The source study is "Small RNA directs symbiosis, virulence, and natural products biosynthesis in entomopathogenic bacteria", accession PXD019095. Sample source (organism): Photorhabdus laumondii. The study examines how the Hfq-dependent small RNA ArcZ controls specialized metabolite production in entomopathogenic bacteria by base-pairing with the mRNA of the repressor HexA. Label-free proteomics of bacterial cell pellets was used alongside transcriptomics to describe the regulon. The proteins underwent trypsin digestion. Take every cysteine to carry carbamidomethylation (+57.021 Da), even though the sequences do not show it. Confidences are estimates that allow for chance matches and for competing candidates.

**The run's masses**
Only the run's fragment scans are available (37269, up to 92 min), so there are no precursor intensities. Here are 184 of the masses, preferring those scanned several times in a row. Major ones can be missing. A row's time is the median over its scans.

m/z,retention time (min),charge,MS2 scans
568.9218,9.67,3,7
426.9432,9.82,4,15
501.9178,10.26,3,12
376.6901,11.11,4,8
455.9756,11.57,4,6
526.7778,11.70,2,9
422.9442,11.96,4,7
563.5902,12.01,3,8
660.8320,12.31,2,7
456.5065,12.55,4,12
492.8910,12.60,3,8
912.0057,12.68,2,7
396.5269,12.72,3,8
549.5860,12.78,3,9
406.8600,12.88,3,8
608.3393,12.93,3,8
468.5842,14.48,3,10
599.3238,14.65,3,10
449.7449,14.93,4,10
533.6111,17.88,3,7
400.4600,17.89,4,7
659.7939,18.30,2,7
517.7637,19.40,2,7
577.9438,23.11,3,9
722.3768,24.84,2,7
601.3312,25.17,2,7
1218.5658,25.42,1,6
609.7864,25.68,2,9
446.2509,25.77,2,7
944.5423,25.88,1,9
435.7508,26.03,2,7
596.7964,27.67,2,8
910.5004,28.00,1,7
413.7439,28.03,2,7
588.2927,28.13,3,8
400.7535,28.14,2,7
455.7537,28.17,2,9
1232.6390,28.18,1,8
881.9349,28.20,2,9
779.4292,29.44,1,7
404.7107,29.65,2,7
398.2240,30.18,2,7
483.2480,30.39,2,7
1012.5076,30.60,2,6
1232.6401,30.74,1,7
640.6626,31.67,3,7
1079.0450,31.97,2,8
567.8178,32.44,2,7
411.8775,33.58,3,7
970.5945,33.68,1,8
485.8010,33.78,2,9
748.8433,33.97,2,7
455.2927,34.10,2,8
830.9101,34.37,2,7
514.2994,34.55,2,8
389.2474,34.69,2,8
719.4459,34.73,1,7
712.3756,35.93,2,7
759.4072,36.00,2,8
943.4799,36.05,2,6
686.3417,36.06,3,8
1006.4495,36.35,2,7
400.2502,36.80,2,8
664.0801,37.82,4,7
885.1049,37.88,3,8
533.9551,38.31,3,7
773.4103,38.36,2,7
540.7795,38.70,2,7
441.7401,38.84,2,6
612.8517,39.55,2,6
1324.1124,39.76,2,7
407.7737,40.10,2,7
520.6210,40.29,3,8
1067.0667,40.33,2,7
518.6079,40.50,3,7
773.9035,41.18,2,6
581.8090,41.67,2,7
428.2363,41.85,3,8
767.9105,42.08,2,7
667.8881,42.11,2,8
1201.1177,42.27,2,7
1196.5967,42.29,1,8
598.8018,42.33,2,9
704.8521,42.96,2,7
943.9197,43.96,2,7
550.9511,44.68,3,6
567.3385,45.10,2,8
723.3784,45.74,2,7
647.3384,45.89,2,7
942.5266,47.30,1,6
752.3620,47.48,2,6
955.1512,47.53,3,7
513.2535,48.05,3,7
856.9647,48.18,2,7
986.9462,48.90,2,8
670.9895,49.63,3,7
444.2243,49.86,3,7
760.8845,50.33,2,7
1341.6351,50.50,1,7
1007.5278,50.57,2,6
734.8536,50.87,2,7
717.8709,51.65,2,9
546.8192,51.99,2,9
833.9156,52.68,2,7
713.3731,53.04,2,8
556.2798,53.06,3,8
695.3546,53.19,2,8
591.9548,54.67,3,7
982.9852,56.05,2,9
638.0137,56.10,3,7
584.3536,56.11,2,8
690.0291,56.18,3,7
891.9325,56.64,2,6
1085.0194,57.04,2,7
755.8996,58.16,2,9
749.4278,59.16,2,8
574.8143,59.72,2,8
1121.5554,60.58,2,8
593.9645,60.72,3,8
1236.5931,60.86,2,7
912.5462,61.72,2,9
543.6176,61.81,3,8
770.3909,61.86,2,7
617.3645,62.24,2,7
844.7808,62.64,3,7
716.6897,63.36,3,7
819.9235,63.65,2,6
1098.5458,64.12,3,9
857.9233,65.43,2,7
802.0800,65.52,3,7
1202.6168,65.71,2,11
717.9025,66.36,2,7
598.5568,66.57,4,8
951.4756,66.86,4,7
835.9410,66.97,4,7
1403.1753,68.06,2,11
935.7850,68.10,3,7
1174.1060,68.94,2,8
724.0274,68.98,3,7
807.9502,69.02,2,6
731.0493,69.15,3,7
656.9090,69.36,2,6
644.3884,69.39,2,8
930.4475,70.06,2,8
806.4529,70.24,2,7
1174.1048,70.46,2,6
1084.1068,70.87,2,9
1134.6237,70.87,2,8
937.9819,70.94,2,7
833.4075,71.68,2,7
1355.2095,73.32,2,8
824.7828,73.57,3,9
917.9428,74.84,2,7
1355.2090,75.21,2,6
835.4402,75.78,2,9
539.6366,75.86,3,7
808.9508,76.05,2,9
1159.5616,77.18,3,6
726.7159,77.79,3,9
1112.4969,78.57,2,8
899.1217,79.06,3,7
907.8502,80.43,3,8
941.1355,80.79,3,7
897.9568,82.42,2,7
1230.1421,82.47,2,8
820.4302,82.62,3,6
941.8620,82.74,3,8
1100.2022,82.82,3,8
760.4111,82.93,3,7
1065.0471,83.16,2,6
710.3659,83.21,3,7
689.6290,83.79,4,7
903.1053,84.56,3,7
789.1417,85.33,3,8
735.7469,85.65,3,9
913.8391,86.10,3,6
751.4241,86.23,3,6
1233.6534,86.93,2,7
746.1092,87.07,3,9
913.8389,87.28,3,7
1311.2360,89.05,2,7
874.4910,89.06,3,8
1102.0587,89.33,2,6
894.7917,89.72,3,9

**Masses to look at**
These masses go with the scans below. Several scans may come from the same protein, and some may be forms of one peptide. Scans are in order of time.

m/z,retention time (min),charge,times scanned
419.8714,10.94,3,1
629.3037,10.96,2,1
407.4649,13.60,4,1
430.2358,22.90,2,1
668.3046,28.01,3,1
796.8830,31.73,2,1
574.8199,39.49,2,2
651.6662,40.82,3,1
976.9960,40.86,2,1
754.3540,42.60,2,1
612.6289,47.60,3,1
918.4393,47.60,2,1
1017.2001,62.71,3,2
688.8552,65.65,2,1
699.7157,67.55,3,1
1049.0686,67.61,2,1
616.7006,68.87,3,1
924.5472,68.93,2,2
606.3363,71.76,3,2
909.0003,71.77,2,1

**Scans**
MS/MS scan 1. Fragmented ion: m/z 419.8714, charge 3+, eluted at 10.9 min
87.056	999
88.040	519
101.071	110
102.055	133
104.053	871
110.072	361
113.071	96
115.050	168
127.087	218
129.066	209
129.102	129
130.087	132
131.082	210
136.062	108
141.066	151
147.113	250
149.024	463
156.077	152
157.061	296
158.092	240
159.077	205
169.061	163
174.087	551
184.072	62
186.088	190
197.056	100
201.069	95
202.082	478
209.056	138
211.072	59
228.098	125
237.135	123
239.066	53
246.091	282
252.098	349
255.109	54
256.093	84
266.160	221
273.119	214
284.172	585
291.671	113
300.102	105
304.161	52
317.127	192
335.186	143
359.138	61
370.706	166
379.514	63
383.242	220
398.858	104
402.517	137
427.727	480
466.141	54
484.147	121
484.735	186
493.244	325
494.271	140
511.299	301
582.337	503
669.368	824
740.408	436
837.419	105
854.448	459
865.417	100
Ranking: {"NSAMNASAQVHK": "near certain"}
Protein: Autotransporter domain-containing protein (GPY51_04790, A0A6L9JJC8)
Fragment ions: 147.113 -> y1, 284.172 -> y2, 383.242 -> y3, 511.299 -> y4, 582.337 -> y5, 291.671 -> y5^2, 669.368 -> y6, 335.186 -> y6^2, 740.408 -> y7, 370.706 -> y7^2, 854.448 -> y8, 427.727 -> y8^2, 493.244 -> y9^2, 202.082 -> b2, 273.119 -> b3, 129.102 -> y1-H2O, 130.087 -> y1-NH3, 266.160 -> y2-H2O, 494.271 -> y4-NH3, 837.419 -> y8-NH3, 484.735 -> y9-NH3^2, 184.072 -> b2-H2O, 255.109 -> b3-H2O, 256.093 -> b3-NH3, 87.056 -> a1, 174.087 -> a2, 131.082 -> internal SA-CO, 141.066 -> internal SA-H2O, 158.092 -> internal NA-CO, 159.077 -> internal SA, 186.088 -> internal NA, 237.135 -> internal VH, 246.091 -> internal MN, 317.127 -> internal AMN, 101.071 -> imm(Q), 104.053 -> imm(M), 110.072 -> imm(H)

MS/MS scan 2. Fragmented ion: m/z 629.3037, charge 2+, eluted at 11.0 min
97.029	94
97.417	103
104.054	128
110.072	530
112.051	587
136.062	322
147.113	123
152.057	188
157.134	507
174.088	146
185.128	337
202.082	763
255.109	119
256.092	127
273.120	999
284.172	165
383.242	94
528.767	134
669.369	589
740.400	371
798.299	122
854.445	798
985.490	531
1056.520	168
The same neutral mass as scan 1, at another charge and at about the same time. Recurring here: that scan's b2, b3, y1, y2, y3, y6, y7 and y8.
Ranking: {"NSAMNASAQVHK": "near certain"}
Protein: Autotransporter domain-containing protein (GPY51_04790, A0A6L9JJC8)
Fragment ions: 147.113 -> y1, 284.172 -> y2, 383.242 -> y3, 669.369 -> y6, 740.400 -> y7, 854.445 -> y8, 985.490 -> y9, 1056.520 -> y10, 528.767 -> y10^2, 202.082 -> b2, 273.120 -> b3, 255.109 -> b3-H2O, 256.092 -> b3-NH3, 174.088 -> a2, 104.054 -> imm(M), 110.072 -> imm(H)

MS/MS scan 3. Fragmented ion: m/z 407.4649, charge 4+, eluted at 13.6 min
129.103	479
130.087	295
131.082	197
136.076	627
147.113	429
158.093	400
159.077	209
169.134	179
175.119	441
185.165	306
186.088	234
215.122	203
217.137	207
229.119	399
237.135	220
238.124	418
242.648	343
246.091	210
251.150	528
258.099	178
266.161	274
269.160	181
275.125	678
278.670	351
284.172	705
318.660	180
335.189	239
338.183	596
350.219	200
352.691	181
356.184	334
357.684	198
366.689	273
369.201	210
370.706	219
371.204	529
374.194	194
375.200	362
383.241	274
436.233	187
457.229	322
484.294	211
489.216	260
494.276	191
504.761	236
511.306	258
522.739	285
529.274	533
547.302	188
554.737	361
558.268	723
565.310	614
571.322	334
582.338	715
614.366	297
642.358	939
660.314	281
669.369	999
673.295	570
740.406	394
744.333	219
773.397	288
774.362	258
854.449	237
Relative to scan 2, this peptide measures about 369.24 Da heavier. Shared peaks include scan 2's y1, y2, y3, y6, y7 and y8. Shifted by that mass: that scan's b2 to 571.322 (b5 here), b3 to 642.358 (b6 here).
Ranking: {"IVRN(+0.98)SAMNASAQVHK": "very likely"}
Protein: Autotransporter domain-containing protein (GPY51_04790, A0A6L9JJC8)
Fragment ions: 147.113 -> y1, 284.172 -> y2, 383.241 -> y3, 582.338 -> y5, 669.369 -> y6, 335.189 -> y6^2, 740.406 -> y7, 370.706 -> y7^2, 854.449 -> y8, 484.294 -> b4, 242.648 -> b4^2, 571.322 -> b5, 642.358 -> b6, 773.397 -> b7, 129.103 -> y1-H2O, 130.087 -> y1-NH3, 266.161 -> y2-H2O, 494.276 -> y4-NH3, 565.310 -> y5-NH3, 185.165 -> a2, 614.366 -> a6, 371.204 -> internal VRN(+0.98), 436.233 -> internal AQVH

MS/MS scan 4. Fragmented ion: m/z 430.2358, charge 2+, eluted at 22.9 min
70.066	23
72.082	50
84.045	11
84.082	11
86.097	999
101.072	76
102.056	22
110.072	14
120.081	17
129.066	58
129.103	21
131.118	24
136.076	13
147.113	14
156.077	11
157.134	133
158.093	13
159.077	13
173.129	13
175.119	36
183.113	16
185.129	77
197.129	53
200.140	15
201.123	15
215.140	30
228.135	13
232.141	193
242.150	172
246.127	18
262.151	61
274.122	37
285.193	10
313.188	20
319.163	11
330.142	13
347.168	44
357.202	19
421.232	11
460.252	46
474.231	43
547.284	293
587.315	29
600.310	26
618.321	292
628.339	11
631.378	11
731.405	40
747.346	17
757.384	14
Ranking: {"GALASLDGR": "near certain"}
Protein: Autotransporter domain-containing protein (GPY51_04790, A0A6L9JJC8)
Fragment ions: 175.119 -> y1, 232.141 -> y2, 347.168 -> y3, 460.252 -> y4, 547.284 -> y5, 618.321 -> y6, 731.405 -> y7, 129.066 -> b2, 242.150 -> b3, 313.188 -> b4, 158.093 -> y1-NH3, 330.142 -> y3-NH3, 600.310 -> y6-H2O, 357.202 -> y7-H2O^2, 101.072 -> a2, 285.193 -> a4, 421.232 -> precursor-H2O^2, 157.134 -> internal AL-CO, 159.077 -> internal AS, 173.129 -> internal SL-CO, 183.113 -> internal SL-H2O, 185.129 -> internal AL, 201.123 -> internal SL, 86.097 -> imm(L/I)

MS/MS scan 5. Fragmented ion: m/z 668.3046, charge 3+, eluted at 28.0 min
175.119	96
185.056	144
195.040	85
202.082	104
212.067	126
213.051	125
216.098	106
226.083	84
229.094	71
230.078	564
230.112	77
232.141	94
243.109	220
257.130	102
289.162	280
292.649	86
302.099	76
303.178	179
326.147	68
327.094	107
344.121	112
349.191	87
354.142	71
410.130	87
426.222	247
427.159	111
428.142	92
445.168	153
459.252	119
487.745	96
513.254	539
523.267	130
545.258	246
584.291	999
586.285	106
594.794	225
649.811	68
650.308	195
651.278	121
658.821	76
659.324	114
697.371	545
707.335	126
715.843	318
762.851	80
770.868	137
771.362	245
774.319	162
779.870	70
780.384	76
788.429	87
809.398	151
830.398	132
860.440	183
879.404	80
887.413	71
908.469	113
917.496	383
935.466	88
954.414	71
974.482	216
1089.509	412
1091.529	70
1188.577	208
Ranking: {"DNNTQNQVDNYLASHGGR": "near certain"}
Protein: Autotransporter domain-containing protein (GPY51_04790, A0A6L9JJC8)
Fragment ions: 175.119 -> y1, 232.141 -> y2, 289.162 -> y3, 426.222 -> y4, 513.254 -> y5, 257.130 -> y5^2, 584.291 -> y6, 292.649 -> y6^2, 697.371 -> y7, 349.191 -> y7^2, 860.440 -> y8, 974.482 -> y9, 487.745 -> y9^2, 1089.509 -> y10, 545.258 -> y10^2, 1188.577 -> y11, 594.794 -> y11^2, 658.821 -> y12^2, 715.843 -> y13^2, 779.870 -> y14^2, 830.398 -> y15^2, 887.413 -> y16^2, 230.078 -> b2, 344.121 -> b3, 445.168 -> b4, 586.285 -> y11-NH3^2, 649.811 -> y12-H2O^2, 650.308 -> y12-NH3^2, 707.335 -> y13-NH3^2, 770.868 -> y14-H2O^2, 771.362 -> y14-NH3^2, 212.067 -> b2-H2O, 213.051 -> b2-NH3, 327.094 -> b3-NH3, 427.159 -> b4-H2O, 428.142 -> b4-NH3, 202.082 -> a2, 216.098 -> internal NT, 229.094 -> internal NN, 230.112 -> internal TQ, 243.109 -> internal QN, 659.324 -> y12^2 isotope, 780.384 -> y14^2 isotope

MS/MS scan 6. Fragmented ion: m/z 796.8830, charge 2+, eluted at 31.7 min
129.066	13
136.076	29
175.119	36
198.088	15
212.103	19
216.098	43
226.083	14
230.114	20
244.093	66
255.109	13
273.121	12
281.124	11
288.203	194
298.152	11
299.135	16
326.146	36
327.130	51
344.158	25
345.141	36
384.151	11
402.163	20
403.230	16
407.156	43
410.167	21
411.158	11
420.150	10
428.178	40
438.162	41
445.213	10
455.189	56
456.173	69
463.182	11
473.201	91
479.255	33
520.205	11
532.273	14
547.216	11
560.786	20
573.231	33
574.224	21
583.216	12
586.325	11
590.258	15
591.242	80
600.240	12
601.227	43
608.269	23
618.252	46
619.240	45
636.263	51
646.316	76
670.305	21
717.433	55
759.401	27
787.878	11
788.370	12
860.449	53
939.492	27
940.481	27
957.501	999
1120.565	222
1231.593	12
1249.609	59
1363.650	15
Ranking: {"AGTNEYPTINEDIR": "near certain"}
Protein: Autotransporter domain-containing protein (GPY51_04790, A0A6L9JJC8)
Fragment ions: 175.119 -> y1, 288.203 -> y2, 403.230 -> y3, 532.273 -> y4, 646.316 -> y5, 759.401 -> y6, 860.449 -> y7, 957.501 -> y8, 479.255 -> y8^2, 1120.565 -> y9, 560.786 -> y9^2, 1249.609 -> y10, 1363.650 -> y11, 129.066 -> b2, 230.114 -> b3, 344.158 -> b4, 473.201 -> b5, 636.263 -> b6, 939.492 -> y8-H2O, 940.481 -> y8-NH3, 1231.593 -> y10-H2O, 212.103 -> b3-H2O, 326.146 -> b4-H2O, 327.130 -> b4-NH3, 455.189 -> b5-H2O, 456.173 -> b5-NH3, 618.252 -> b6-H2O, 619.240 -> b6-NH3, 608.269 -> a6, 787.878 -> precursor-H2O^2, 788.370 -> precursor-NH3^2, 198.088 -> internal TN-H2O, 216.098 -> internal TN, 226.083 -> internal NE-H2O, 244.093 -> internal NE, 255.109 -> internal GTN-H2O, 273.121 -> internal GTN, 345.141 -> internal TNE, 402.163 -> internal GTNE, 407.156 -> internal NEY, 670.305 -> internal PTINED, 136.076 -> imm(Y)

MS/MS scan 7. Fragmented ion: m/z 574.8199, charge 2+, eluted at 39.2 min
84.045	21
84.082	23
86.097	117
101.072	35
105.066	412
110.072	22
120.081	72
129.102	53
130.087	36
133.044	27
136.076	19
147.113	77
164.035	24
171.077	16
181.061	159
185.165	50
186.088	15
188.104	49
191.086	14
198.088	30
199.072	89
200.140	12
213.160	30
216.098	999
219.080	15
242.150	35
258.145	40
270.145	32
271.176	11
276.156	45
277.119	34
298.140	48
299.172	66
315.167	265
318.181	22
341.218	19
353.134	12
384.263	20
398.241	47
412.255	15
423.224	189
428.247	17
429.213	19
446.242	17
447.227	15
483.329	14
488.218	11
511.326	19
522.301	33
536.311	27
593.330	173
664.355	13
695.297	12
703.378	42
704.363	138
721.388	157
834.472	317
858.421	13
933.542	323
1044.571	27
Ranking: {"SQVIQGIFEK": "near certain"}
Protein: Autotransporter domain-containing protein (GPY51_04790, A0A6L9JJC8)
Fragment ions: 147.113 -> y1, 276.156 -> y2, 423.224 -> y3, 536.311 -> y4, 593.330 -> y5, 721.388 -> y6, 834.472 -> y7, 933.542 -> y8, 216.098 -> b2, 315.167 -> b3, 428.247 -> b4, 129.102 -> y1-H2O, 130.087 -> y1-NH3, 258.145 -> y2-H2O, 703.378 -> y6-H2O, 704.363 -> y6-NH3, 1044.571 -> y9-NH3, 522.301 -> y9-H2O^2, 198.088 -> b2-H2O, 199.072 -> b2-NH3, 298.140 -> b3-NH3, 188.104 -> a2, 185.165 -> internal VI-CO, 186.088 -> internal QG, 213.160 -> internal VI, 242.150 -> internal IQ, 277.119 -> internal FE, 299.172 -> internal IQG, 318.181 -> internal GIF, 341.218 -> internal QVI, 398.241 -> internal VIQG, 412.255 -> internal IQGI, 446.242 -> internal QGIF, 447.227 -> internal GIFE, 84.045 -> imm(E-H2O), 84.082 -> imm(K-NH3), 86.097 -> imm(L/I), 101.072 -> imm(Q), 120.081 -> imm(F)

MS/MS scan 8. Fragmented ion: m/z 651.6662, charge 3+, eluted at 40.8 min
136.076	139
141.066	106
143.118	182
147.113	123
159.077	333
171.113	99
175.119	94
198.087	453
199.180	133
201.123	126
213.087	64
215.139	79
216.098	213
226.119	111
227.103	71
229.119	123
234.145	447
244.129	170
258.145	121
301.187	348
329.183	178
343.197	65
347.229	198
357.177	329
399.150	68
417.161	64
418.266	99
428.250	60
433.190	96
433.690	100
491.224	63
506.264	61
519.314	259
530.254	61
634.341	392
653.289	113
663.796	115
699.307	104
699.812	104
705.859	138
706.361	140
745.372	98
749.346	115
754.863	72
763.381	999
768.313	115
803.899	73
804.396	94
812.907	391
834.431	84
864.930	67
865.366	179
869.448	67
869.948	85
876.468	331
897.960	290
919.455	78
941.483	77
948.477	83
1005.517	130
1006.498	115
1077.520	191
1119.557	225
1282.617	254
Ranking: {"ASGLVDKYNELEDTALSK": "near certain"}
Protein: Autotransporter domain-containing protein (GPY51_04790, A0A6L9JJC8)
Fragment ions: 147.113 -> y1, 234.145 -> y2, 347.229 -> y3, 418.266 -> y4, 519.314 -> y5, 634.341 -> y6, 763.381 -> y7, 876.468 -> y8, 1005.517 -> y9, 1119.557 -> y10, 1282.617 -> y11, 705.859 -> y12^2, 812.907 -> y14^2, 869.448 -> y15^2, 897.960 -> y16^2, 941.483 -> y17^2, 159.077 -> b2, 216.098 -> b3, 329.183 -> b4, 428.250 -> b5, 834.431 -> b8, 948.477 -> b9, 1077.520 -> b10, 201.123 -> y4-NH3^2, 745.372 -> y7-H2O, 754.863 -> y13-NH3^2, 804.396 -> y14-NH3^2, 141.066 -> b2-H2O, 198.087 -> b3-H2O, 530.254 -> b10-H2O^2, 301.187 -> a4, 143.118 -> internal GL-CO, 171.113 -> internal GL, 244.129 -> internal DK, 258.145 -> internal SGL, 343.197 -> internal VDK, 357.177 -> internal NEL, 417.161 -> internal EDTA, 506.264 -> internal VDKY, 136.076 -> imm(Y), 706.361 -> y12^2 isotope, 869.948 -> y15^2 isotope

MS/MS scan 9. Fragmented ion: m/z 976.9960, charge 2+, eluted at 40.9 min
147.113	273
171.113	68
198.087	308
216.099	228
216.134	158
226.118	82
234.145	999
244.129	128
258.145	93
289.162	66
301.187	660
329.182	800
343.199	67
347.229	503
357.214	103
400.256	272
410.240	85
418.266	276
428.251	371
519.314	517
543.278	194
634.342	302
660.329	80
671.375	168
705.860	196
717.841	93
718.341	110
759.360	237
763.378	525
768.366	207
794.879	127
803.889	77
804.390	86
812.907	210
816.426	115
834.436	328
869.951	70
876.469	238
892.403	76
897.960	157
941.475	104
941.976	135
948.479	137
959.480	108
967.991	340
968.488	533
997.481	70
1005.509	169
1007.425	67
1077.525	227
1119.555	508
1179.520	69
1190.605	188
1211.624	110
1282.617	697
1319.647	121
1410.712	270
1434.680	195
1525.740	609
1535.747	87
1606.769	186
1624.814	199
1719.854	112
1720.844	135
The same neutral mass as scan 8, at another charge and at about the same time. The peaks in common include scan 8's y8, y9, y10, y11, y12^2, y14^2, y16^2 and y17^2.
Ranking: {"ASGLVDKYNELEDTALSK": "near certain"}
Protein: Autotransporter domain-containing protein (GPY51_04790, A0A6L9JJC8)
Fragment ions: 147.113 -> y1, 234.145 -> y2, 347.229 -> y3, 418.266 -> y4, 519.314 -> y5, 634.342 -> y6, 763.378 -> y7, 876.469 -> y8, 1005.509 -> y9, 1119.555 -> y10, 1282.617 -> y11, 1410.712 -> y12, 705.860 -> y12^2, 1525.740 -> y13, 1624.814 -> y14, 812.907 -> y14^2, 897.960 -> y16^2, 941.475 -> y17^2, 216.099 -> b3, 329.182 -> b4, 428.251 -> b5, 543.278 -> b6, 671.375 -> b7, 834.436 -> b8, 948.479 -> b9, 1077.525 -> b10, 1190.605 -> b11, 1319.647 -> b12, 660.329 -> b12^2, 1434.680 -> b13, 717.841 -> b13^2, 768.366 -> b14^2, 1606.769 -> b15, 803.889 -> b15^2, 1719.854 -> b16, 216.134 -> y2-H2O, 400.256 -> y4-H2O, 804.390 -> y14-NH3^2, 198.087 -> b3-H2O, 410.240 -> b5-H2O, 816.426 -> b8-H2O, 759.360 -> b14-H2O^2, 794.879 -> b15-H2O^2, 301.187 -> a4, 967.991 -> precursor-H2O^2, 968.488 -> precursor-NH3^2, 171.113 -> internal GL, 244.129 -> internal DK, 258.145 -> internal SGL, 343.199 -> internal VDK, 357.214 -> internal SGLV, 718.341 -> b13^2 isotope, 941.976 -> y17^2 isotope, 1720.844 -> b16 isotope

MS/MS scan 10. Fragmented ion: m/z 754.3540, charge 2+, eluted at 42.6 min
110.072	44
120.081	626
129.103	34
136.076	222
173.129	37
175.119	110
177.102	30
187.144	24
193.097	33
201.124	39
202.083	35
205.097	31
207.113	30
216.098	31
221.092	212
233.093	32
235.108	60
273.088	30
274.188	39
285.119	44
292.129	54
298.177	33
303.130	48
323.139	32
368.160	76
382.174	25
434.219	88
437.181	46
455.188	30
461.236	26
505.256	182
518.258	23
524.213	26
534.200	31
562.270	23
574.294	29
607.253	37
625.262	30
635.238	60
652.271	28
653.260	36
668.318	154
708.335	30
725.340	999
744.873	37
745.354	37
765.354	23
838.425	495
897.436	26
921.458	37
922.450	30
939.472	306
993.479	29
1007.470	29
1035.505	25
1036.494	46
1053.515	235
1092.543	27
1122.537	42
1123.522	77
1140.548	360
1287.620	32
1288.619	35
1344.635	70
Ranking: {"YGFSNTLGYACVR": "near certain"}
Protein: Autotransporter domain-containing protein (GPY51_04790, A0A6L9JJC8)
Fragment ions: 175.119 -> y1, 274.188 -> y2, 434.219 -> y3, 505.256 -> y4, 668.318 -> y5, 725.340 -> y6, 838.425 -> y7, 939.472 -> y8, 1053.515 -> y9, 1140.548 -> y10, 1287.620 -> y11, 1344.635 -> y12, 221.092 -> b2, 368.160 -> b3, 455.188 -> b4, 921.458 -> y8-H2O, 922.450 -> y8-NH3, 461.236 -> y8-H2O^2, 1035.505 -> y9-H2O, 1036.494 -> y9-NH3, 518.258 -> y9-H2O^2, 1122.537 -> y10-H2O, 1123.522 -> y10-NH3, 437.181 -> b4-H2O, 652.271 -> b6-H2O, 653.260 -> b6-NH3, 765.354 -> b7-H2O, 193.097 -> a2, 745.354 -> precursor-H2O^2, 177.102 -> internal GF-CO, 202.083 -> internal SN, 205.097 -> internal GF, 207.113 -> internal FS-CO, 216.098 -> internal NT, 235.108 -> internal FS, 285.119 -> internal SNT-H2O, 292.129 -> internal GFS, 303.130 -> internal SNT, 120.081 -> imm(F), 136.076 -> imm(Y), 1288.619 -> y11 isotope

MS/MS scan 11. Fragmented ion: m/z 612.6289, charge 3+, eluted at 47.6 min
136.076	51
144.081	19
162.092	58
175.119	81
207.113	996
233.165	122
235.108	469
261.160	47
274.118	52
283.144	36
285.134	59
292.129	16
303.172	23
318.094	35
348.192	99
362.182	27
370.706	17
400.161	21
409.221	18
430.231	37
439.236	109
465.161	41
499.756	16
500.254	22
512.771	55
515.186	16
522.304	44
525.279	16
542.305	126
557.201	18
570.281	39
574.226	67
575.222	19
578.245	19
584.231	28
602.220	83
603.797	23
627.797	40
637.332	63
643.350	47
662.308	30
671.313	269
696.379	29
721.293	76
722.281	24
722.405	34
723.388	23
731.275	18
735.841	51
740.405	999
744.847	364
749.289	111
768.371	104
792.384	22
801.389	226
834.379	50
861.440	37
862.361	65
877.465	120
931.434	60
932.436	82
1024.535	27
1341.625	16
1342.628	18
Ranking: {"SFLFSDDFHPTPAAQR": "near certain"}
Protein: Autotransporter domain-containing protein (GPY51_04790, A0A6L9JJC8)
Fragment ions: 175.119 -> y1, 542.305 -> y5, 643.350 -> y6, 740.405 -> y7, 370.706 -> y7^2, 877.465 -> y8, 439.236 -> y8^2, 1024.535 -> y9, 512.771 -> y9^2, 570.281 -> y10^2, 627.797 -> y11^2, 1341.625 -> y12, 671.313 -> y12^2, 744.847 -> y13^2, 801.389 -> y14^2, 235.108 -> b2, 348.192 -> b3, 525.279 -> y5-NH3, 430.231 -> y8-H2O^2, 662.308 -> y12-H2O^2, 735.841 -> y13-H2O^2, 792.384 -> y14-H2O^2, 207.113 -> a2, 233.165 -> internal FL-CO, 261.160 -> internal FL, 285.134 -> internal FH, 318.094 -> internal SDD, 400.161 -> internal DFH, 465.161 -> internal FSDD, 515.186 -> internal DDFH, 1342.628 -> y12 isotope
Further peaks fit a co-eluting peptide: GSFYMDLYAR, 2+, precursor 611.78. Ions: 292.129 -> b3, 409.221 -> y3, 522.304 -> y4, 637.332 -> y5, 768.371 -> y6, 931.434 -> y7

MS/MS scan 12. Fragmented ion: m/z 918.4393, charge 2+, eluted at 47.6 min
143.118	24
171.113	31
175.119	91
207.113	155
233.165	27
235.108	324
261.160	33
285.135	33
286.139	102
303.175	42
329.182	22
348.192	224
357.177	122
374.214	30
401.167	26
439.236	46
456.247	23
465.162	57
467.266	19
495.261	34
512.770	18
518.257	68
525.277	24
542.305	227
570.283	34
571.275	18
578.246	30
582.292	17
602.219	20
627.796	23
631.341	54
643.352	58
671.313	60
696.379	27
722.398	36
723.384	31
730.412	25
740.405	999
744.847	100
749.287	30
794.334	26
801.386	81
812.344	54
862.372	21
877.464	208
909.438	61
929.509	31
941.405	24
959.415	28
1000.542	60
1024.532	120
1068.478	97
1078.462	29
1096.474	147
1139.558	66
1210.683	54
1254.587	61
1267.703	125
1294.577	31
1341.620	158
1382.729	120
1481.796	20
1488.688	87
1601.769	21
Same neutral mass as scan 11, in a different charge state and at about the same time. The peaks in common include scan 11's y9, y9^2, y10^2, y11^2, y12, y12^2, y13^2 and y14^2.
Ranking: {"SFLFSDDFHPTPAAQR": "near certain"}
Protein: Autotransporter domain-containing protein (GPY51_04790, A0A6L9JJC8)
Fragment ions: 175.119 -> y1, 303.175 -> y2, 374.214 -> y3, 542.305 -> y5, 643.352 -> y6, 740.405 -> y7, 877.464 -> y8, 439.236 -> y8^2, 1024.532 -> y9, 512.770 -> y9^2, 1139.558 -> y10, 570.283 -> y10^2, 1254.587 -> y11, 627.796 -> y11^2, 1341.620 -> y12, 671.313 -> y12^2, 1488.688 -> y13, 744.847 -> y13^2, 1601.769 -> y14, 801.386 -> y14^2, 235.108 -> b2, 348.192 -> b3, 495.261 -> b4, 582.292 -> b5, 812.344 -> b7, 959.415 -> b8, 1096.474 -> b9, 1294.577 -> b11, 525.277 -> y5-NH3, 722.398 -> y7-H2O, 723.384 -> y7-NH3, 794.334 -> b7-H2O, 941.405 -> b8-H2O, 1078.462 -> b9-H2O, 207.113 -> a2, 467.266 -> a4, 1068.478 -> a9, 909.438 -> precursor-H2O^2, 233.165 -> internal FL-CO, 261.160 -> internal FL, 285.135 -> internal FH, 465.162 -> internal FSDD

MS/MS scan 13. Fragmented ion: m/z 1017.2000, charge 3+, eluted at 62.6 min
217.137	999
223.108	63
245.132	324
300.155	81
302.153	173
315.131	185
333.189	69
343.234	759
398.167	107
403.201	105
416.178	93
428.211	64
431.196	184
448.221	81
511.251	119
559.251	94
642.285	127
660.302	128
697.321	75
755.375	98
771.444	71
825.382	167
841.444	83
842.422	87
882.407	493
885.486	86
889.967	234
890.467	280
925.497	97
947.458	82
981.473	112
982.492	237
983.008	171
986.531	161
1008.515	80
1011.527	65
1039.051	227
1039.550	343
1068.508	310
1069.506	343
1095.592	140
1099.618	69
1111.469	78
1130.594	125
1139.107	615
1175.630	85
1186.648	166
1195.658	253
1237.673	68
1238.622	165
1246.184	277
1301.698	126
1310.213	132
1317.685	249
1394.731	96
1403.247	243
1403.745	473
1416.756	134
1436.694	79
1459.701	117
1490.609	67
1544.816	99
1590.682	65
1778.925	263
Ranking: {"MIGEQTISILNAPHQVMSLTNTNNVPVK": "near certain"}
Protein: Autotransporter domain-containing protein (GPY51_04790, A0A6L9JJC8)
Fragment ions: 343.234 -> y3, 771.444 -> y7, 885.486 -> y8, 986.531 -> y9, 1099.618 -> y10, 1186.648 -> y11, 1317.685 -> y12, 1416.756 -> y13, 1544.816 -> y14, 841.444 -> y15^2, 1778.925 -> y16, 889.967 -> y16^2, 925.497 -> y17^2, 982.492 -> y18^2, 1039.051 -> y19^2, 1095.592 -> y20^2, 1139.107 -> y21^2, 1195.658 -> y22^2, 1246.184 -> y23^2, 1310.213 -> y24^2, 1403.247 -> y26^2, 245.132 -> b2, 302.153 -> b3, 431.196 -> b4, 559.251 -> b5, 660.302 -> b6, 1130.594 -> y21-NH3^2, 1237.673 -> y23-NH3^2, 1301.698 -> y24-NH3^2, 1394.731 -> y26-NH3^2, 642.285 -> b6-H2O, 755.375 -> b7-H2O, 842.422 -> b8-H2O, 1238.622 -> b23-H2O^2, 217.137 -> a2, 403.201 -> a4, 1011.527 -> precursor-NH3^3, 300.155 -> internal IGE, 315.131 -> internal GEQ, 416.178 -> internal GEQT, 428.211 -> internal IGEQ, 890.467 -> y16^2 isotope, 983.008 -> y18^2 isotope, 1039.550 -> y19^2 isotope, 1403.745 -> y26^2 isotope

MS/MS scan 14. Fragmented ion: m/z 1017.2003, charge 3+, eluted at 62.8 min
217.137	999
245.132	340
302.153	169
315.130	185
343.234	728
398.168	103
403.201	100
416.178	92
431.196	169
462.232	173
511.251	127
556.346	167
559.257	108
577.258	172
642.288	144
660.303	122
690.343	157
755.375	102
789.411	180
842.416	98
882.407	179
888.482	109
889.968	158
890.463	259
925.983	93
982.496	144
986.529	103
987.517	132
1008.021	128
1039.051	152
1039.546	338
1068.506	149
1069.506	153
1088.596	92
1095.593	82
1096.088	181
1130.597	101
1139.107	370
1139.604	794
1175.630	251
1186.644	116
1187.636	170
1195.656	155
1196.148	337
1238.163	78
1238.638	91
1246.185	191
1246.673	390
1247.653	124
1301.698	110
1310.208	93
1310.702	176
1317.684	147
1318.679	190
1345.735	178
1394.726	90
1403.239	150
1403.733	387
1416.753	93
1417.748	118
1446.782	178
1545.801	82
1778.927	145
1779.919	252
Same precursor as scan 13 and at about the same time. Shared peaks include that scan's y16^2, y19^2, y20^2, y21^2, y22^2, y23^2, y24^2 and y26^2.
Ranking: {"MIGEQTISILNAPHQVMSLTNTNNVPVK": "near certain"}
Protein: Autotransporter domain-containing protein (GPY51_04790, A0A6L9JJC8)
Fragment ions: 343.234 -> y3, 556.346 -> y5, 986.529 -> y9, 1186.644 -> y11, 1317.684 -> y12, 1416.753 -> y13, 1778.927 -> y16, 889.968 -> y16^2, 1039.051 -> y19^2, 1095.593 -> y20^2, 1139.107 -> y21^2, 1195.656 -> y22^2, 1246.185 -> y23^2, 1310.208 -> y24^2, 1403.239 -> y26^2, 245.132 -> b2, 302.153 -> b3, 431.196 -> b4, 559.257 -> b5, 660.303 -> b6, 1130.597 -> y21-NH3^2, 1301.698 -> y24-NH3^2, 1394.726 -> y26-NH3^2, 642.288 -> b6-H2O, 755.375 -> b7-H2O, 842.416 -> b8-H2O, 217.137 -> a2, 403.201 -> a4, 315.130 -> internal GEQ, 416.178 -> internal GEQT, 890.463 -> y16^2 isotope, 1039.546 -> y19^2 isotope, 1096.088 -> y20^2 isotope, 1139.604 -> y21^2 isotope, 1187.636 -> y11 isotope, 1196.148 -> y22^2 isotope, 1246.673 -> y23^2 isotope, 1310.702 -> y24^2 isotope, 1318.679 -> y12 isotope, 1403.733 -> y26^2 isotope, 1417.748 -> y13 isotope, 1779.919 -> y16 isotope

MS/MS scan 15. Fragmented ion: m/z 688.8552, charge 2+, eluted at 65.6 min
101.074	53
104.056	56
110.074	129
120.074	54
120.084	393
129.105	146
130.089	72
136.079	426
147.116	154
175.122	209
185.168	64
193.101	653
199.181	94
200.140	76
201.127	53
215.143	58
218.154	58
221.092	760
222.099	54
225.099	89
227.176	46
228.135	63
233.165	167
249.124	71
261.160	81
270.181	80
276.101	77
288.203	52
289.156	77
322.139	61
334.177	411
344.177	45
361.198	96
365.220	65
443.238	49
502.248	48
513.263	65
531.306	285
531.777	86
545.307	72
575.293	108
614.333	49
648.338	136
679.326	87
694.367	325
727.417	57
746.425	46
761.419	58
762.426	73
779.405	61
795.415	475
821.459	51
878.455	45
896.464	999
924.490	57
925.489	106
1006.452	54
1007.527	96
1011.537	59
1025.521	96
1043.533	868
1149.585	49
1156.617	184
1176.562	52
Ranking: {"GYLFTTYGLWR": "near certain"}
Protein: Autotransporter domain-containing protein (GPY51_04790, A0A6L9JJC8)
Fragment ions: 361.198 -> y2, 531.306 -> y4, 694.367 -> y5, 795.415 -> y6, 896.464 -> y7, 1043.533 -> y8, 1156.617 -> y9, 221.092 -> b2, 334.177 -> b3, 878.455 -> y7-H2O, 1025.521 -> y8-H2O, 513.263 -> y8-H2O^2, 233.165 -> internal LF-CO, 249.124 -> internal FT, 261.160 -> internal LF, 322.139 -> internal TYG, 222.099 -> b2 isotope

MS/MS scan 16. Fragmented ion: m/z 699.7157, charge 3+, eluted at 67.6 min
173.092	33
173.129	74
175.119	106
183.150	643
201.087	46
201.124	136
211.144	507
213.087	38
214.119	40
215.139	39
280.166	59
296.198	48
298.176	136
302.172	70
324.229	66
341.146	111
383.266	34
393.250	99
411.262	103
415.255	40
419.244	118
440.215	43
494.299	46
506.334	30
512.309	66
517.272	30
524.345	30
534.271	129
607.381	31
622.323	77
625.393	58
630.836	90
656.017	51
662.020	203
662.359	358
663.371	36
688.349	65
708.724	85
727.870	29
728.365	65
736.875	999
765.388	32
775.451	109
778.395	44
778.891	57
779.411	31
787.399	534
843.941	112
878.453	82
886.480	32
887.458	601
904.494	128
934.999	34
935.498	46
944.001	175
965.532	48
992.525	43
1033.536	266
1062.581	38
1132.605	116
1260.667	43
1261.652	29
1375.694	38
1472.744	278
Ranking: {"LPISLTPDQVEELKDMIR": "near certain"}
Protein: Autotransporter domain-containing protein (GPY51_04790, A0A6L9JJC8)
Fragment ions: 175.119 -> y1, 419.244 -> y3, 534.271 -> y4, 775.451 -> y6, 904.494 -> y7, 1033.536 -> y8, 517.272 -> y8^2, 1132.605 -> y9, 1260.667 -> y10, 630.836 -> y10^2, 1375.694 -> y11, 688.349 -> y11^2, 1472.744 -> y12, 736.875 -> y12^2, 787.399 -> y13^2, 843.941 -> y14^2, 887.458 -> y15^2, 944.001 -> y16^2, 992.525 -> y17^2, 662.020 -> y17^3, 211.144 -> b2, 324.229 -> b3, 411.262 -> b4, 524.345 -> b5, 625.393 -> b6, 965.532 -> b9, 886.480 -> y7-H2O, 622.323 -> y10-NH3^2, 727.870 -> y12-H2O^2, 728.365 -> y12-NH3^2, 778.395 -> y13-H2O^2, 778.891 -> y13-NH3^2, 878.453 -> y15-H2O^2, 934.999 -> y16-H2O^2, 393.250 -> b4-H2O, 506.334 -> b5-H2O, 607.381 -> b6-H2O, 183.150 -> a2, 383.266 -> a4, 173.129 -> internal IS-CO, 201.124 -> internal IS, 213.087 -> internal PD, 215.139 -> internal LT, 280.166 -> internal PIS-H2O, 298.176 -> internal PIS, 302.172 -> internal SLT, 341.146 -> internal PDQ, 415.255 -> internal ISLT, 440.215 -> internal PDQV, 512.309 -> internal PISLT, 662.359 -> y17^3 isotope, 935.498 -> y16-H2O^2 isotope, 1261.652 -> y10 isotope

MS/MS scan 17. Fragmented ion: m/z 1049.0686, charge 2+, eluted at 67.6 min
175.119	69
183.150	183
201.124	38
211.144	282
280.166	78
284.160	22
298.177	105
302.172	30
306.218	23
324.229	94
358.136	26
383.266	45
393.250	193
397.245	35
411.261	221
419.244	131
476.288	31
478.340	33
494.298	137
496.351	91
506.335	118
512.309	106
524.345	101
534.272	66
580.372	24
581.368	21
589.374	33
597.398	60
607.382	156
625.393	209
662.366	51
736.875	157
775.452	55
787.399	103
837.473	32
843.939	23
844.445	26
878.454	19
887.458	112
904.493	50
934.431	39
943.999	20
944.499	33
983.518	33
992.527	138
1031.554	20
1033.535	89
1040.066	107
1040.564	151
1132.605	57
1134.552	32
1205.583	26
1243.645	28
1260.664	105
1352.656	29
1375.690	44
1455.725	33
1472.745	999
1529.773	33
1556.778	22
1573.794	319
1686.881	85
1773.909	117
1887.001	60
The same neutral mass as scan 16, in a different charge state and at about the same time. Recurring here: scan 16's y11, y12, y12^2, y13^2, y14^2, y15^2, y16^2 and y17^2.
Ranking: {"LPISLTPDQVEELKDMIR": "near certain"}
Protein: Autotransporter domain-containing protein (GPY51_04790, A0A6L9JJC8)
Fragment ions: 175.119 -> y1, 419.244 -> y3, 534.272 -> y4, 662.366 -> y5, 775.452 -> y6, 904.493 -> y7, 1033.535 -> y8, 1132.605 -> y9, 1260.664 -> y10, 1375.690 -> y11, 1472.745 -> y12, 736.875 -> y12^2, 1573.794 -> y13, 787.399 -> y13^2, 1686.881 -> y14, 843.939 -> y14^2, 1773.909 -> y15, 887.458 -> y15^2, 1887.001 -> y16, 943.999 -> y16^2, 992.527 -> y17^2, 211.144 -> b2, 324.229 -> b3, 411.261 -> b4, 524.345 -> b5, 625.393 -> b6, 837.473 -> b8, 1243.645 -> y10-NH3, 1455.725 -> y12-NH3, 1556.778 -> y13-NH3, 878.454 -> y15-H2O^2, 983.518 -> y17-H2O^2, 306.218 -> b3-H2O, 393.250 -> b4-H2O, 506.335 -> b5-H2O, 607.382 -> b6-H2O, 183.150 -> a2, 383.266 -> a4, 496.351 -> a5, 597.398 -> a6, 1040.066 -> precursor-H2O^2, 1040.564 -> precursor-NH3^2, 201.124 -> internal IS, 280.166 -> internal PIS-H2O, 284.160 -> internal SLT-H2O, 298.177 -> internal PIS, 302.172 -> internal SLT, 512.309 -> internal PISLT, 844.445 -> y14^2 isotope, 944.499 -> y16^2 isotope

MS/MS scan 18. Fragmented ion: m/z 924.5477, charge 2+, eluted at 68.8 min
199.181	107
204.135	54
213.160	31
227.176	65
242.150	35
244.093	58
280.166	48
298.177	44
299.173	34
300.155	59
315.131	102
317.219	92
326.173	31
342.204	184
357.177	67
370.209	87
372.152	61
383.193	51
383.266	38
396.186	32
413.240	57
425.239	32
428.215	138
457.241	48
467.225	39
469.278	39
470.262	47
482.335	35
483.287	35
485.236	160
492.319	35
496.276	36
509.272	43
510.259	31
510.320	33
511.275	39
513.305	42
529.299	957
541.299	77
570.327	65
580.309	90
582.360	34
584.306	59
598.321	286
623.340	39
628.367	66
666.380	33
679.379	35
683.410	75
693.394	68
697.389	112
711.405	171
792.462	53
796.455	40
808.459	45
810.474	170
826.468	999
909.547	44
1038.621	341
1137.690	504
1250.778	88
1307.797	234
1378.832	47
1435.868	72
Ranking: {"LLDAGAGIVIVPTVPDLGK": "near certain"}
Protein: Autotransporter domain-containing protein (GPY51_04790, A0A6L9JJC8)
Fragment ions: 204.135 -> y2, 317.219 -> y3, 529.299 -> y5, 628.367 -> y6, 826.468 -> y8, 1038.621 -> y10, 1137.690 -> y11, 1250.778 -> y12, 1307.797 -> y13, 1378.832 -> y14, 1435.868 -> y15, 227.176 -> b2, 342.204 -> b3, 413.240 -> b4, 470.262 -> b5, 541.299 -> b6, 598.321 -> b7, 711.405 -> b8, 810.474 -> b9, 808.459 -> y8-H2O, 580.309 -> b7-H2O, 693.394 -> b8-H2O, 792.462 -> b9-H2O, 199.181 -> a2, 513.305 -> a6, 570.327 -> a7, 683.410 -> a8, 213.160 -> internal IV, 242.150 -> internal AGI, 244.093 -> internal DAG, 280.166 -> internal VPT-H2O, 298.177 -> internal VPT, 299.173 -> internal GAGI, 300.155 -> internal LDA, 315.131 -> internal DAGA, 326.173 -> internal PDL, 357.177 -> internal LDAG, 383.193 -> internal PDLG, 383.266 -> internal GIVI, 425.239 -> internal VPDL, 510.259 -> internal PTVPD, 623.340 -> internal PTVPDL

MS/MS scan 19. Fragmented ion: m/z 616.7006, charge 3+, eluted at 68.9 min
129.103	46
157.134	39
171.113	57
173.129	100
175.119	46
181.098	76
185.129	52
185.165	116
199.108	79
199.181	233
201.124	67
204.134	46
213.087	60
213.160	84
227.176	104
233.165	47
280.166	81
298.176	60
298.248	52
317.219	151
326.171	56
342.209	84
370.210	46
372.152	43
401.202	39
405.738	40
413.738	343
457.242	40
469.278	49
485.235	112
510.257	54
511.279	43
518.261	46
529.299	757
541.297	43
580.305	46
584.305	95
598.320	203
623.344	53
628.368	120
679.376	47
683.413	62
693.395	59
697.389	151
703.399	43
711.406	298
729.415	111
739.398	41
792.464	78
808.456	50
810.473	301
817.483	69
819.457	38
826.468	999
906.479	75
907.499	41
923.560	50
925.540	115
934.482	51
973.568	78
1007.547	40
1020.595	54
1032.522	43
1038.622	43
The same neutral mass as scan 18, in a different charge state and at about the same time. Shared peaks include that scan's b8, b9, y2, y3, y5, y6, y8 and y10.
Ranking: {"LLDAGAGIVIVPTVPDLGK": "near certain"}
Protein: Autotransporter domain-containing protein (GPY51_04790, A0A6L9JJC8)
Fragment ions: 204.134 -> y2, 317.219 -> y3, 529.299 -> y5, 628.368 -> y6, 729.415 -> y7, 826.468 -> y8, 413.738 -> y8^2, 925.540 -> y9, 1038.622 -> y10, 227.176 -> b2, 541.297 -> b6, 598.320 -> b7, 711.406 -> b8, 810.473 -> b9, 923.560 -> b10, 129.103 -> y1-H2O, 808.456 -> y8-H2O, 580.305 -> b7-H2O, 693.395 -> b8-H2O, 792.464 -> b9-H2O, 199.181 -> a2, 683.413 -> a8, 171.113 -> internal GI, 173.129 -> internal TV-CO, 181.098 -> internal PT-H2O, 185.165 -> internal IV-CO, 199.108 -> internal PT, 201.124 -> internal TV, 213.087 -> internal PD, 213.160 -> internal IV, 280.166 -> internal VPT-H2O, 298.176 -> internal VPT, 326.171 -> internal PDL, 510.257 -> internal PTVPD, 623.344 -> internal PTVPDL

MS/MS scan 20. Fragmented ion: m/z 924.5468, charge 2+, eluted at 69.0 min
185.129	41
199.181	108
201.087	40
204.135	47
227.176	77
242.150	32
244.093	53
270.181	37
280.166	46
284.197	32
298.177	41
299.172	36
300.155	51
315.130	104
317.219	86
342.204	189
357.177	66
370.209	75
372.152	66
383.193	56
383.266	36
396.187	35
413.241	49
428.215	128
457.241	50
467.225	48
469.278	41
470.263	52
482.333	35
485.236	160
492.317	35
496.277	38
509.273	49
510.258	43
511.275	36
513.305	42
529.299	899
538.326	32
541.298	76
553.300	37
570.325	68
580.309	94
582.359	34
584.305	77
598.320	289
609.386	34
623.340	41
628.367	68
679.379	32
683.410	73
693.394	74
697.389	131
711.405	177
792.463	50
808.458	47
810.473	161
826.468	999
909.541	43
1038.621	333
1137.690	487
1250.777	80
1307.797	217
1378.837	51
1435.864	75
Same neutral mass as scan 19, in a different charge state and at about the same time. Shared peaks include scan 19's b8, b9, y2, y3, y5, y6, y8 and y10.
Ranking: {"LLDAGAGIVIVPTVPDLGK": "near certain"}
Protein: Autotransporter domain-containing protein (GPY51_04790, A0A6L9JJC8)
Fragment ions: 204.135 -> y2, 317.219 -> y3, 529.299 -> y5, 628.367 -> y6, 826.468 -> y8, 1038.621 -> y10, 1137.690 -> y11, 1250.777 -> y12, 1307.797 -> y13, 1378.837 -> y14, 1435.864 -> y15, 227.176 -> b2, 342.204 -> b3, 413.241 -> b4, 470.263 -> b5, 541.298 -> b6, 598.320 -> b7, 711.405 -> b8, 810.473 -> b9, 808.458 -> y8-H2O, 580.309 -> b7-H2O, 693.394 -> b8-H2O, 792.463 -> b9-H2O, 199.181 -> a2, 513.305 -> a6, 570.325 -> a7, 683.410 -> a8, 242.150 -> internal AGI, 244.093 -> internal DAG, 270.181 -> internal GIV, 280.166 -> internal VPT-H2O, 298.177 -> internal VPT, 299.172 -> internal GAGI, 300.155 -> internal LDA, 315.130 -> internal DAGA, 357.177 -> internal LDAG, 383.193 -> internal PDLG, 383.266 -> internal GIVI, 510.258 -> internal PTVPD, 623.340 -> internal PTVPDL

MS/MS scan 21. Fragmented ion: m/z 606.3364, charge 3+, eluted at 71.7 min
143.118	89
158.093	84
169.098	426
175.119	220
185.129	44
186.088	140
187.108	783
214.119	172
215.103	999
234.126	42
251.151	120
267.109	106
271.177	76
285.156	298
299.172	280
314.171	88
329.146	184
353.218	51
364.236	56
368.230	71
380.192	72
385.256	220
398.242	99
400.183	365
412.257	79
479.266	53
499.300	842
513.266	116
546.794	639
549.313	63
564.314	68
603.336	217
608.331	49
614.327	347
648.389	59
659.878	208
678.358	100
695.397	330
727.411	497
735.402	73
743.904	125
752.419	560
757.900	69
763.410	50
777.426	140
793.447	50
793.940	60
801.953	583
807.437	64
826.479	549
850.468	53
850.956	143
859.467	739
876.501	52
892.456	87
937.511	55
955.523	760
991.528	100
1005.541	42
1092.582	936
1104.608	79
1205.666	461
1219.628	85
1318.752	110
Ranking: {"VDVNALLHEVIDNPLR": "near certain"}
Protein: Autotransporter domain-containing protein (GPY51_04790, A0A6L9JJC8)
Fragment ions: 175.119 -> y1, 385.256 -> y3, 499.300 -> y4, 614.327 -> y5, 727.411 -> y6, 826.479 -> y7, 955.523 -> y8, 1092.582 -> y9, 546.794 -> y9^2, 1205.666 -> y10, 603.336 -> y10^2, 695.397 -> y12^2, 752.419 -> y13^2, 801.953 -> y14^2, 859.467 -> y15^2, 215.103 -> b2, 314.171 -> b3, 991.528 -> b9, 158.093 -> y1-NH3, 271.177 -> y2-NH3, 368.230 -> y3-NH3, 937.511 -> y8-H2O, 743.904 -> y13-NH3^2, 793.447 -> y14-NH3^2, 850.468 -> y15-H2O^2, 850.956 -> y15-NH3^2, 187.108 -> a2, 185.129 -> internal AL, 186.088 -> internal NA, 214.119 -> internal VN, 251.151 -> internal LH, 267.109 -> internal HE, 285.156 -> internal VNA, 299.172 -> internal NAL, 329.146 -> internal DVN, 364.236 -> internal LLH, 380.192 -> internal LHE, 398.242 -> internal VNAL, 400.183 -> internal DVNA, 412.257 -> internal NALL, 479.266 -> internal LHEV, 793.940 -> y14-NH3^2 isotope

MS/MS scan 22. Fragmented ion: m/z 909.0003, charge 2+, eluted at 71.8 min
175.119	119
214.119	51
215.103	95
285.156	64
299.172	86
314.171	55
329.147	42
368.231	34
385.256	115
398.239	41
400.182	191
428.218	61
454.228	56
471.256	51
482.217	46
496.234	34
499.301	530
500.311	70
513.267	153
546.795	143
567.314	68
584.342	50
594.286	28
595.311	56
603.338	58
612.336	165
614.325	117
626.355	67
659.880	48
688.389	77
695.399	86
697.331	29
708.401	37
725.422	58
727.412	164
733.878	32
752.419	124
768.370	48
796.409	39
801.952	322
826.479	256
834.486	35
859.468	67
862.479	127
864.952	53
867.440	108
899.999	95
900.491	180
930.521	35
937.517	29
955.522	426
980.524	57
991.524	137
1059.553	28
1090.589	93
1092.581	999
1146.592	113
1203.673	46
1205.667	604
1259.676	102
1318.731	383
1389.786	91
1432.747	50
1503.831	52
The same neutral mass as scan 21, at another charge and at about the same time. Shared peaks include scan 21's y9, y9^2, y10, y10^2, y12^2, y13^2, y14^2 and y15^2.
Ranking: {"VDVNALLHEVIDNPLR": "near certain"}
Protein: Autotransporter domain-containing protein (GPY51_04790, A0A6L9JJC8)
Fragment ions: 175.119 -> y1, 385.256 -> y3, 499.301 -> y4, 614.325 -> y5, 727.412 -> y6, 826.479 -> y7, 955.522 -> y8, 1092.581 -> y9, 546.795 -> y9^2, 1205.667 -> y10, 603.338 -> y10^2, 659.880 -> y11^2, 1389.786 -> y12, 695.399 -> y12^2, 1503.831 -> y13, 752.419 -> y13^2, 801.952 -> y14^2, 859.468 -> y15^2, 215.103 -> b2, 314.171 -> b3, 428.218 -> b4, 612.336 -> b6, 725.422 -> b7, 862.479 -> b8, 991.524 -> b9, 1090.589 -> b10, 1203.673 -> b11, 1432.747 -> b13, 368.231 -> y3-NH3, 937.517 -> y8-H2O, 595.311 -> b6-NH3, 708.401 -> b7-NH3, 584.342 -> a6, 834.486 -> a8, 899.999 -> precursor-H2O^2, 900.491 -> precursor-NH3^2, 214.119 -> internal VN, 285.156 -> internal VNA, 299.172 -> internal NAL, 329.147 -> internal DVN, 398.239 -> internal VNAL, 400.182 -> internal DVNA, 500.311 -> y4 isotope

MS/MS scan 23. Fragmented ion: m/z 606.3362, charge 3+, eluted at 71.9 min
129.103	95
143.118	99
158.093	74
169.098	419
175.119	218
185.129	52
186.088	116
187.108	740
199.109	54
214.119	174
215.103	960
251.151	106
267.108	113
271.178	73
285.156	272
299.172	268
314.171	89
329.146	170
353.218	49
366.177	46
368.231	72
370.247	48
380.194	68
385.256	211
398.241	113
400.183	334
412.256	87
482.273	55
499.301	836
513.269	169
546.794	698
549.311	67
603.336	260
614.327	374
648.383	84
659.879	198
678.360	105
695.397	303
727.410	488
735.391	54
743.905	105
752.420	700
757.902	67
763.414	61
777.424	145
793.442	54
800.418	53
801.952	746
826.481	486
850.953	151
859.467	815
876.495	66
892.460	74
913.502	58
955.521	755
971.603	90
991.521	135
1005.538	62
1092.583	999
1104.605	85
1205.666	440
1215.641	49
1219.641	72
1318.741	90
Same precursor as scan 21 and at about the same time. The peaks in common include that scan's y9, y9^2, y10, y10^2, y12^2, y13^2, y14^2 and y15^2.
Ranking: {"VDVNALLHEVIDNPLR": "near certain"}
Protein: Autotransporter domain-containing protein (GPY51_04790, A0A6L9JJC8)
Fragment ions: 175.119 -> y1, 385.256 -> y3, 499.301 -> y4, 614.327 -> y5, 727.410 -> y6, 826.481 -> y7, 955.521 -> y8, 1092.583 -> y9, 546.794 -> y9^2, 1205.666 -> y10, 603.336 -> y10^2, 695.397 -> y12^2, 752.420 -> y13^2, 801.952 -> y14^2, 859.467 -> y15^2, 215.103 -> b2, 314.171 -> b3, 991.521 -> b9, 158.093 -> y1-NH3, 271.178 -> y2-NH3, 368.231 -> y3-NH3, 482.273 -> y4-NH3, 743.905 -> y13-NH3^2, 793.442 -> y14-NH3^2, 850.953 -> y15-NH3^2, 187.108 -> a2, 185.129 -> internal AL, 186.088 -> internal NA, 214.119 -> internal VN, 251.151 -> internal LH, 267.108 -> internal HE, 285.156 -> internal VNA, 299.172 -> internal NAL, 329.146 -> internal DVN, 366.177 -> internal HEV, 380.194 -> internal LHE, 398.241 -> internal VNAL, 400.183 -> internal DVNA, 412.256 -> internal NALL

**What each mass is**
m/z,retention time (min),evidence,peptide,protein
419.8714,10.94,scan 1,NSAMNASAQVHK,Autotransporter domain-containing protein (A0A6L9JJC8)
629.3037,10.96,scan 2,NSAMNASAQVHK,Autotransporter domain-containing protein (A0A6L9JJC8)
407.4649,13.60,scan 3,IVRN(+0.98)SAMNASAQVHK,Autotransporter domain-containing protein (A0A6L9JJC8)
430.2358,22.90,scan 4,GALASLDGR,Autotransporter domain-containing protein (A0A6L9JJC8)
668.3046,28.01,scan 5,DNNTQNQVDNYLASHGGR,Autotransporter domain-containing protein (A0A6L9JJC8)
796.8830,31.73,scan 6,AGTNEYPTINEDIR,Autotransporter domain-containing protein (A0A6L9JJC8)
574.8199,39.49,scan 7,SQVIQGIFEK,Autotransporter domain-containing protein (A0A6L9JJC8)
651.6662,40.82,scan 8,ASGLVDKYNELEDTALSK,Autotransporter domain-containing protein (A0A6L9JJC8)
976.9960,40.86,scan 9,ASGLVDKYNELEDTALSK,Autotransporter domain-containing protein (A0A6L9JJC8)
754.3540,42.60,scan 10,YGFSNTLGYACVR,Autotransporter domain-containing protein (A0A6L9JJC8)
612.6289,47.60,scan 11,SFLFSDDFHPTPAAQR,Autotransporter domain-containing protein (A0A6L9JJC8)
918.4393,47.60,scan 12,SFLFSDDFHPTPAAQR,Autotransporter domain-containing protein (A0A6L9JJC8)
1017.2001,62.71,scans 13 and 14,MIGEQTISILNAPHQVMSLTNTNNVPVK,Autotransporter domain-containing protein (A0A6L9JJC8)
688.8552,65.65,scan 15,GYLFTTYGLWR,Autotransporter domain-containing protein (A0A6L9JJC8)
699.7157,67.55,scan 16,LPISLTPDQVEELKDMIR,Autotransporter domain-containing protein (A0A6L9JJC8)
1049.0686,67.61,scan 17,LPISLTPDQVEELKDMIR,Autotransporter domain-containing protein (A0A6L9JJC8)
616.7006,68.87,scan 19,LLDAGAGIVIVPTVPDLGK,Autotransporter domain-containing protein (A0A6L9JJC8)
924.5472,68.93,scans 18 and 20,LLDAGAGIVIVPTVPDLGK,Autotransporter domain-containing protein (A0A6L9JJC8)
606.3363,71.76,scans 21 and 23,VDVNALLHEVIDNPLR,Autotransporter domain-containing protein (A0A6L9JJC8)
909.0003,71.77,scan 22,VDVNALLHEVIDNPLR,Autotransporter domain-containing protein (A0A6L9JJC8)

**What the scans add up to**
- Scans 1, 2, 3, 4, 5, 6, 7, 8, 9, 10, 11, 12, 13, 14, 15, 16, 17, 18, 19, 20, 21, 22 and 23: 14 peptides of Autotransporter domain-containing protein (GPY51_04790, A0A6L9JJC8). These scans cover residues 90-107, 134-167, 183-224, 255-272, 280-308, 327-379 and 443-453 of its 649 residues.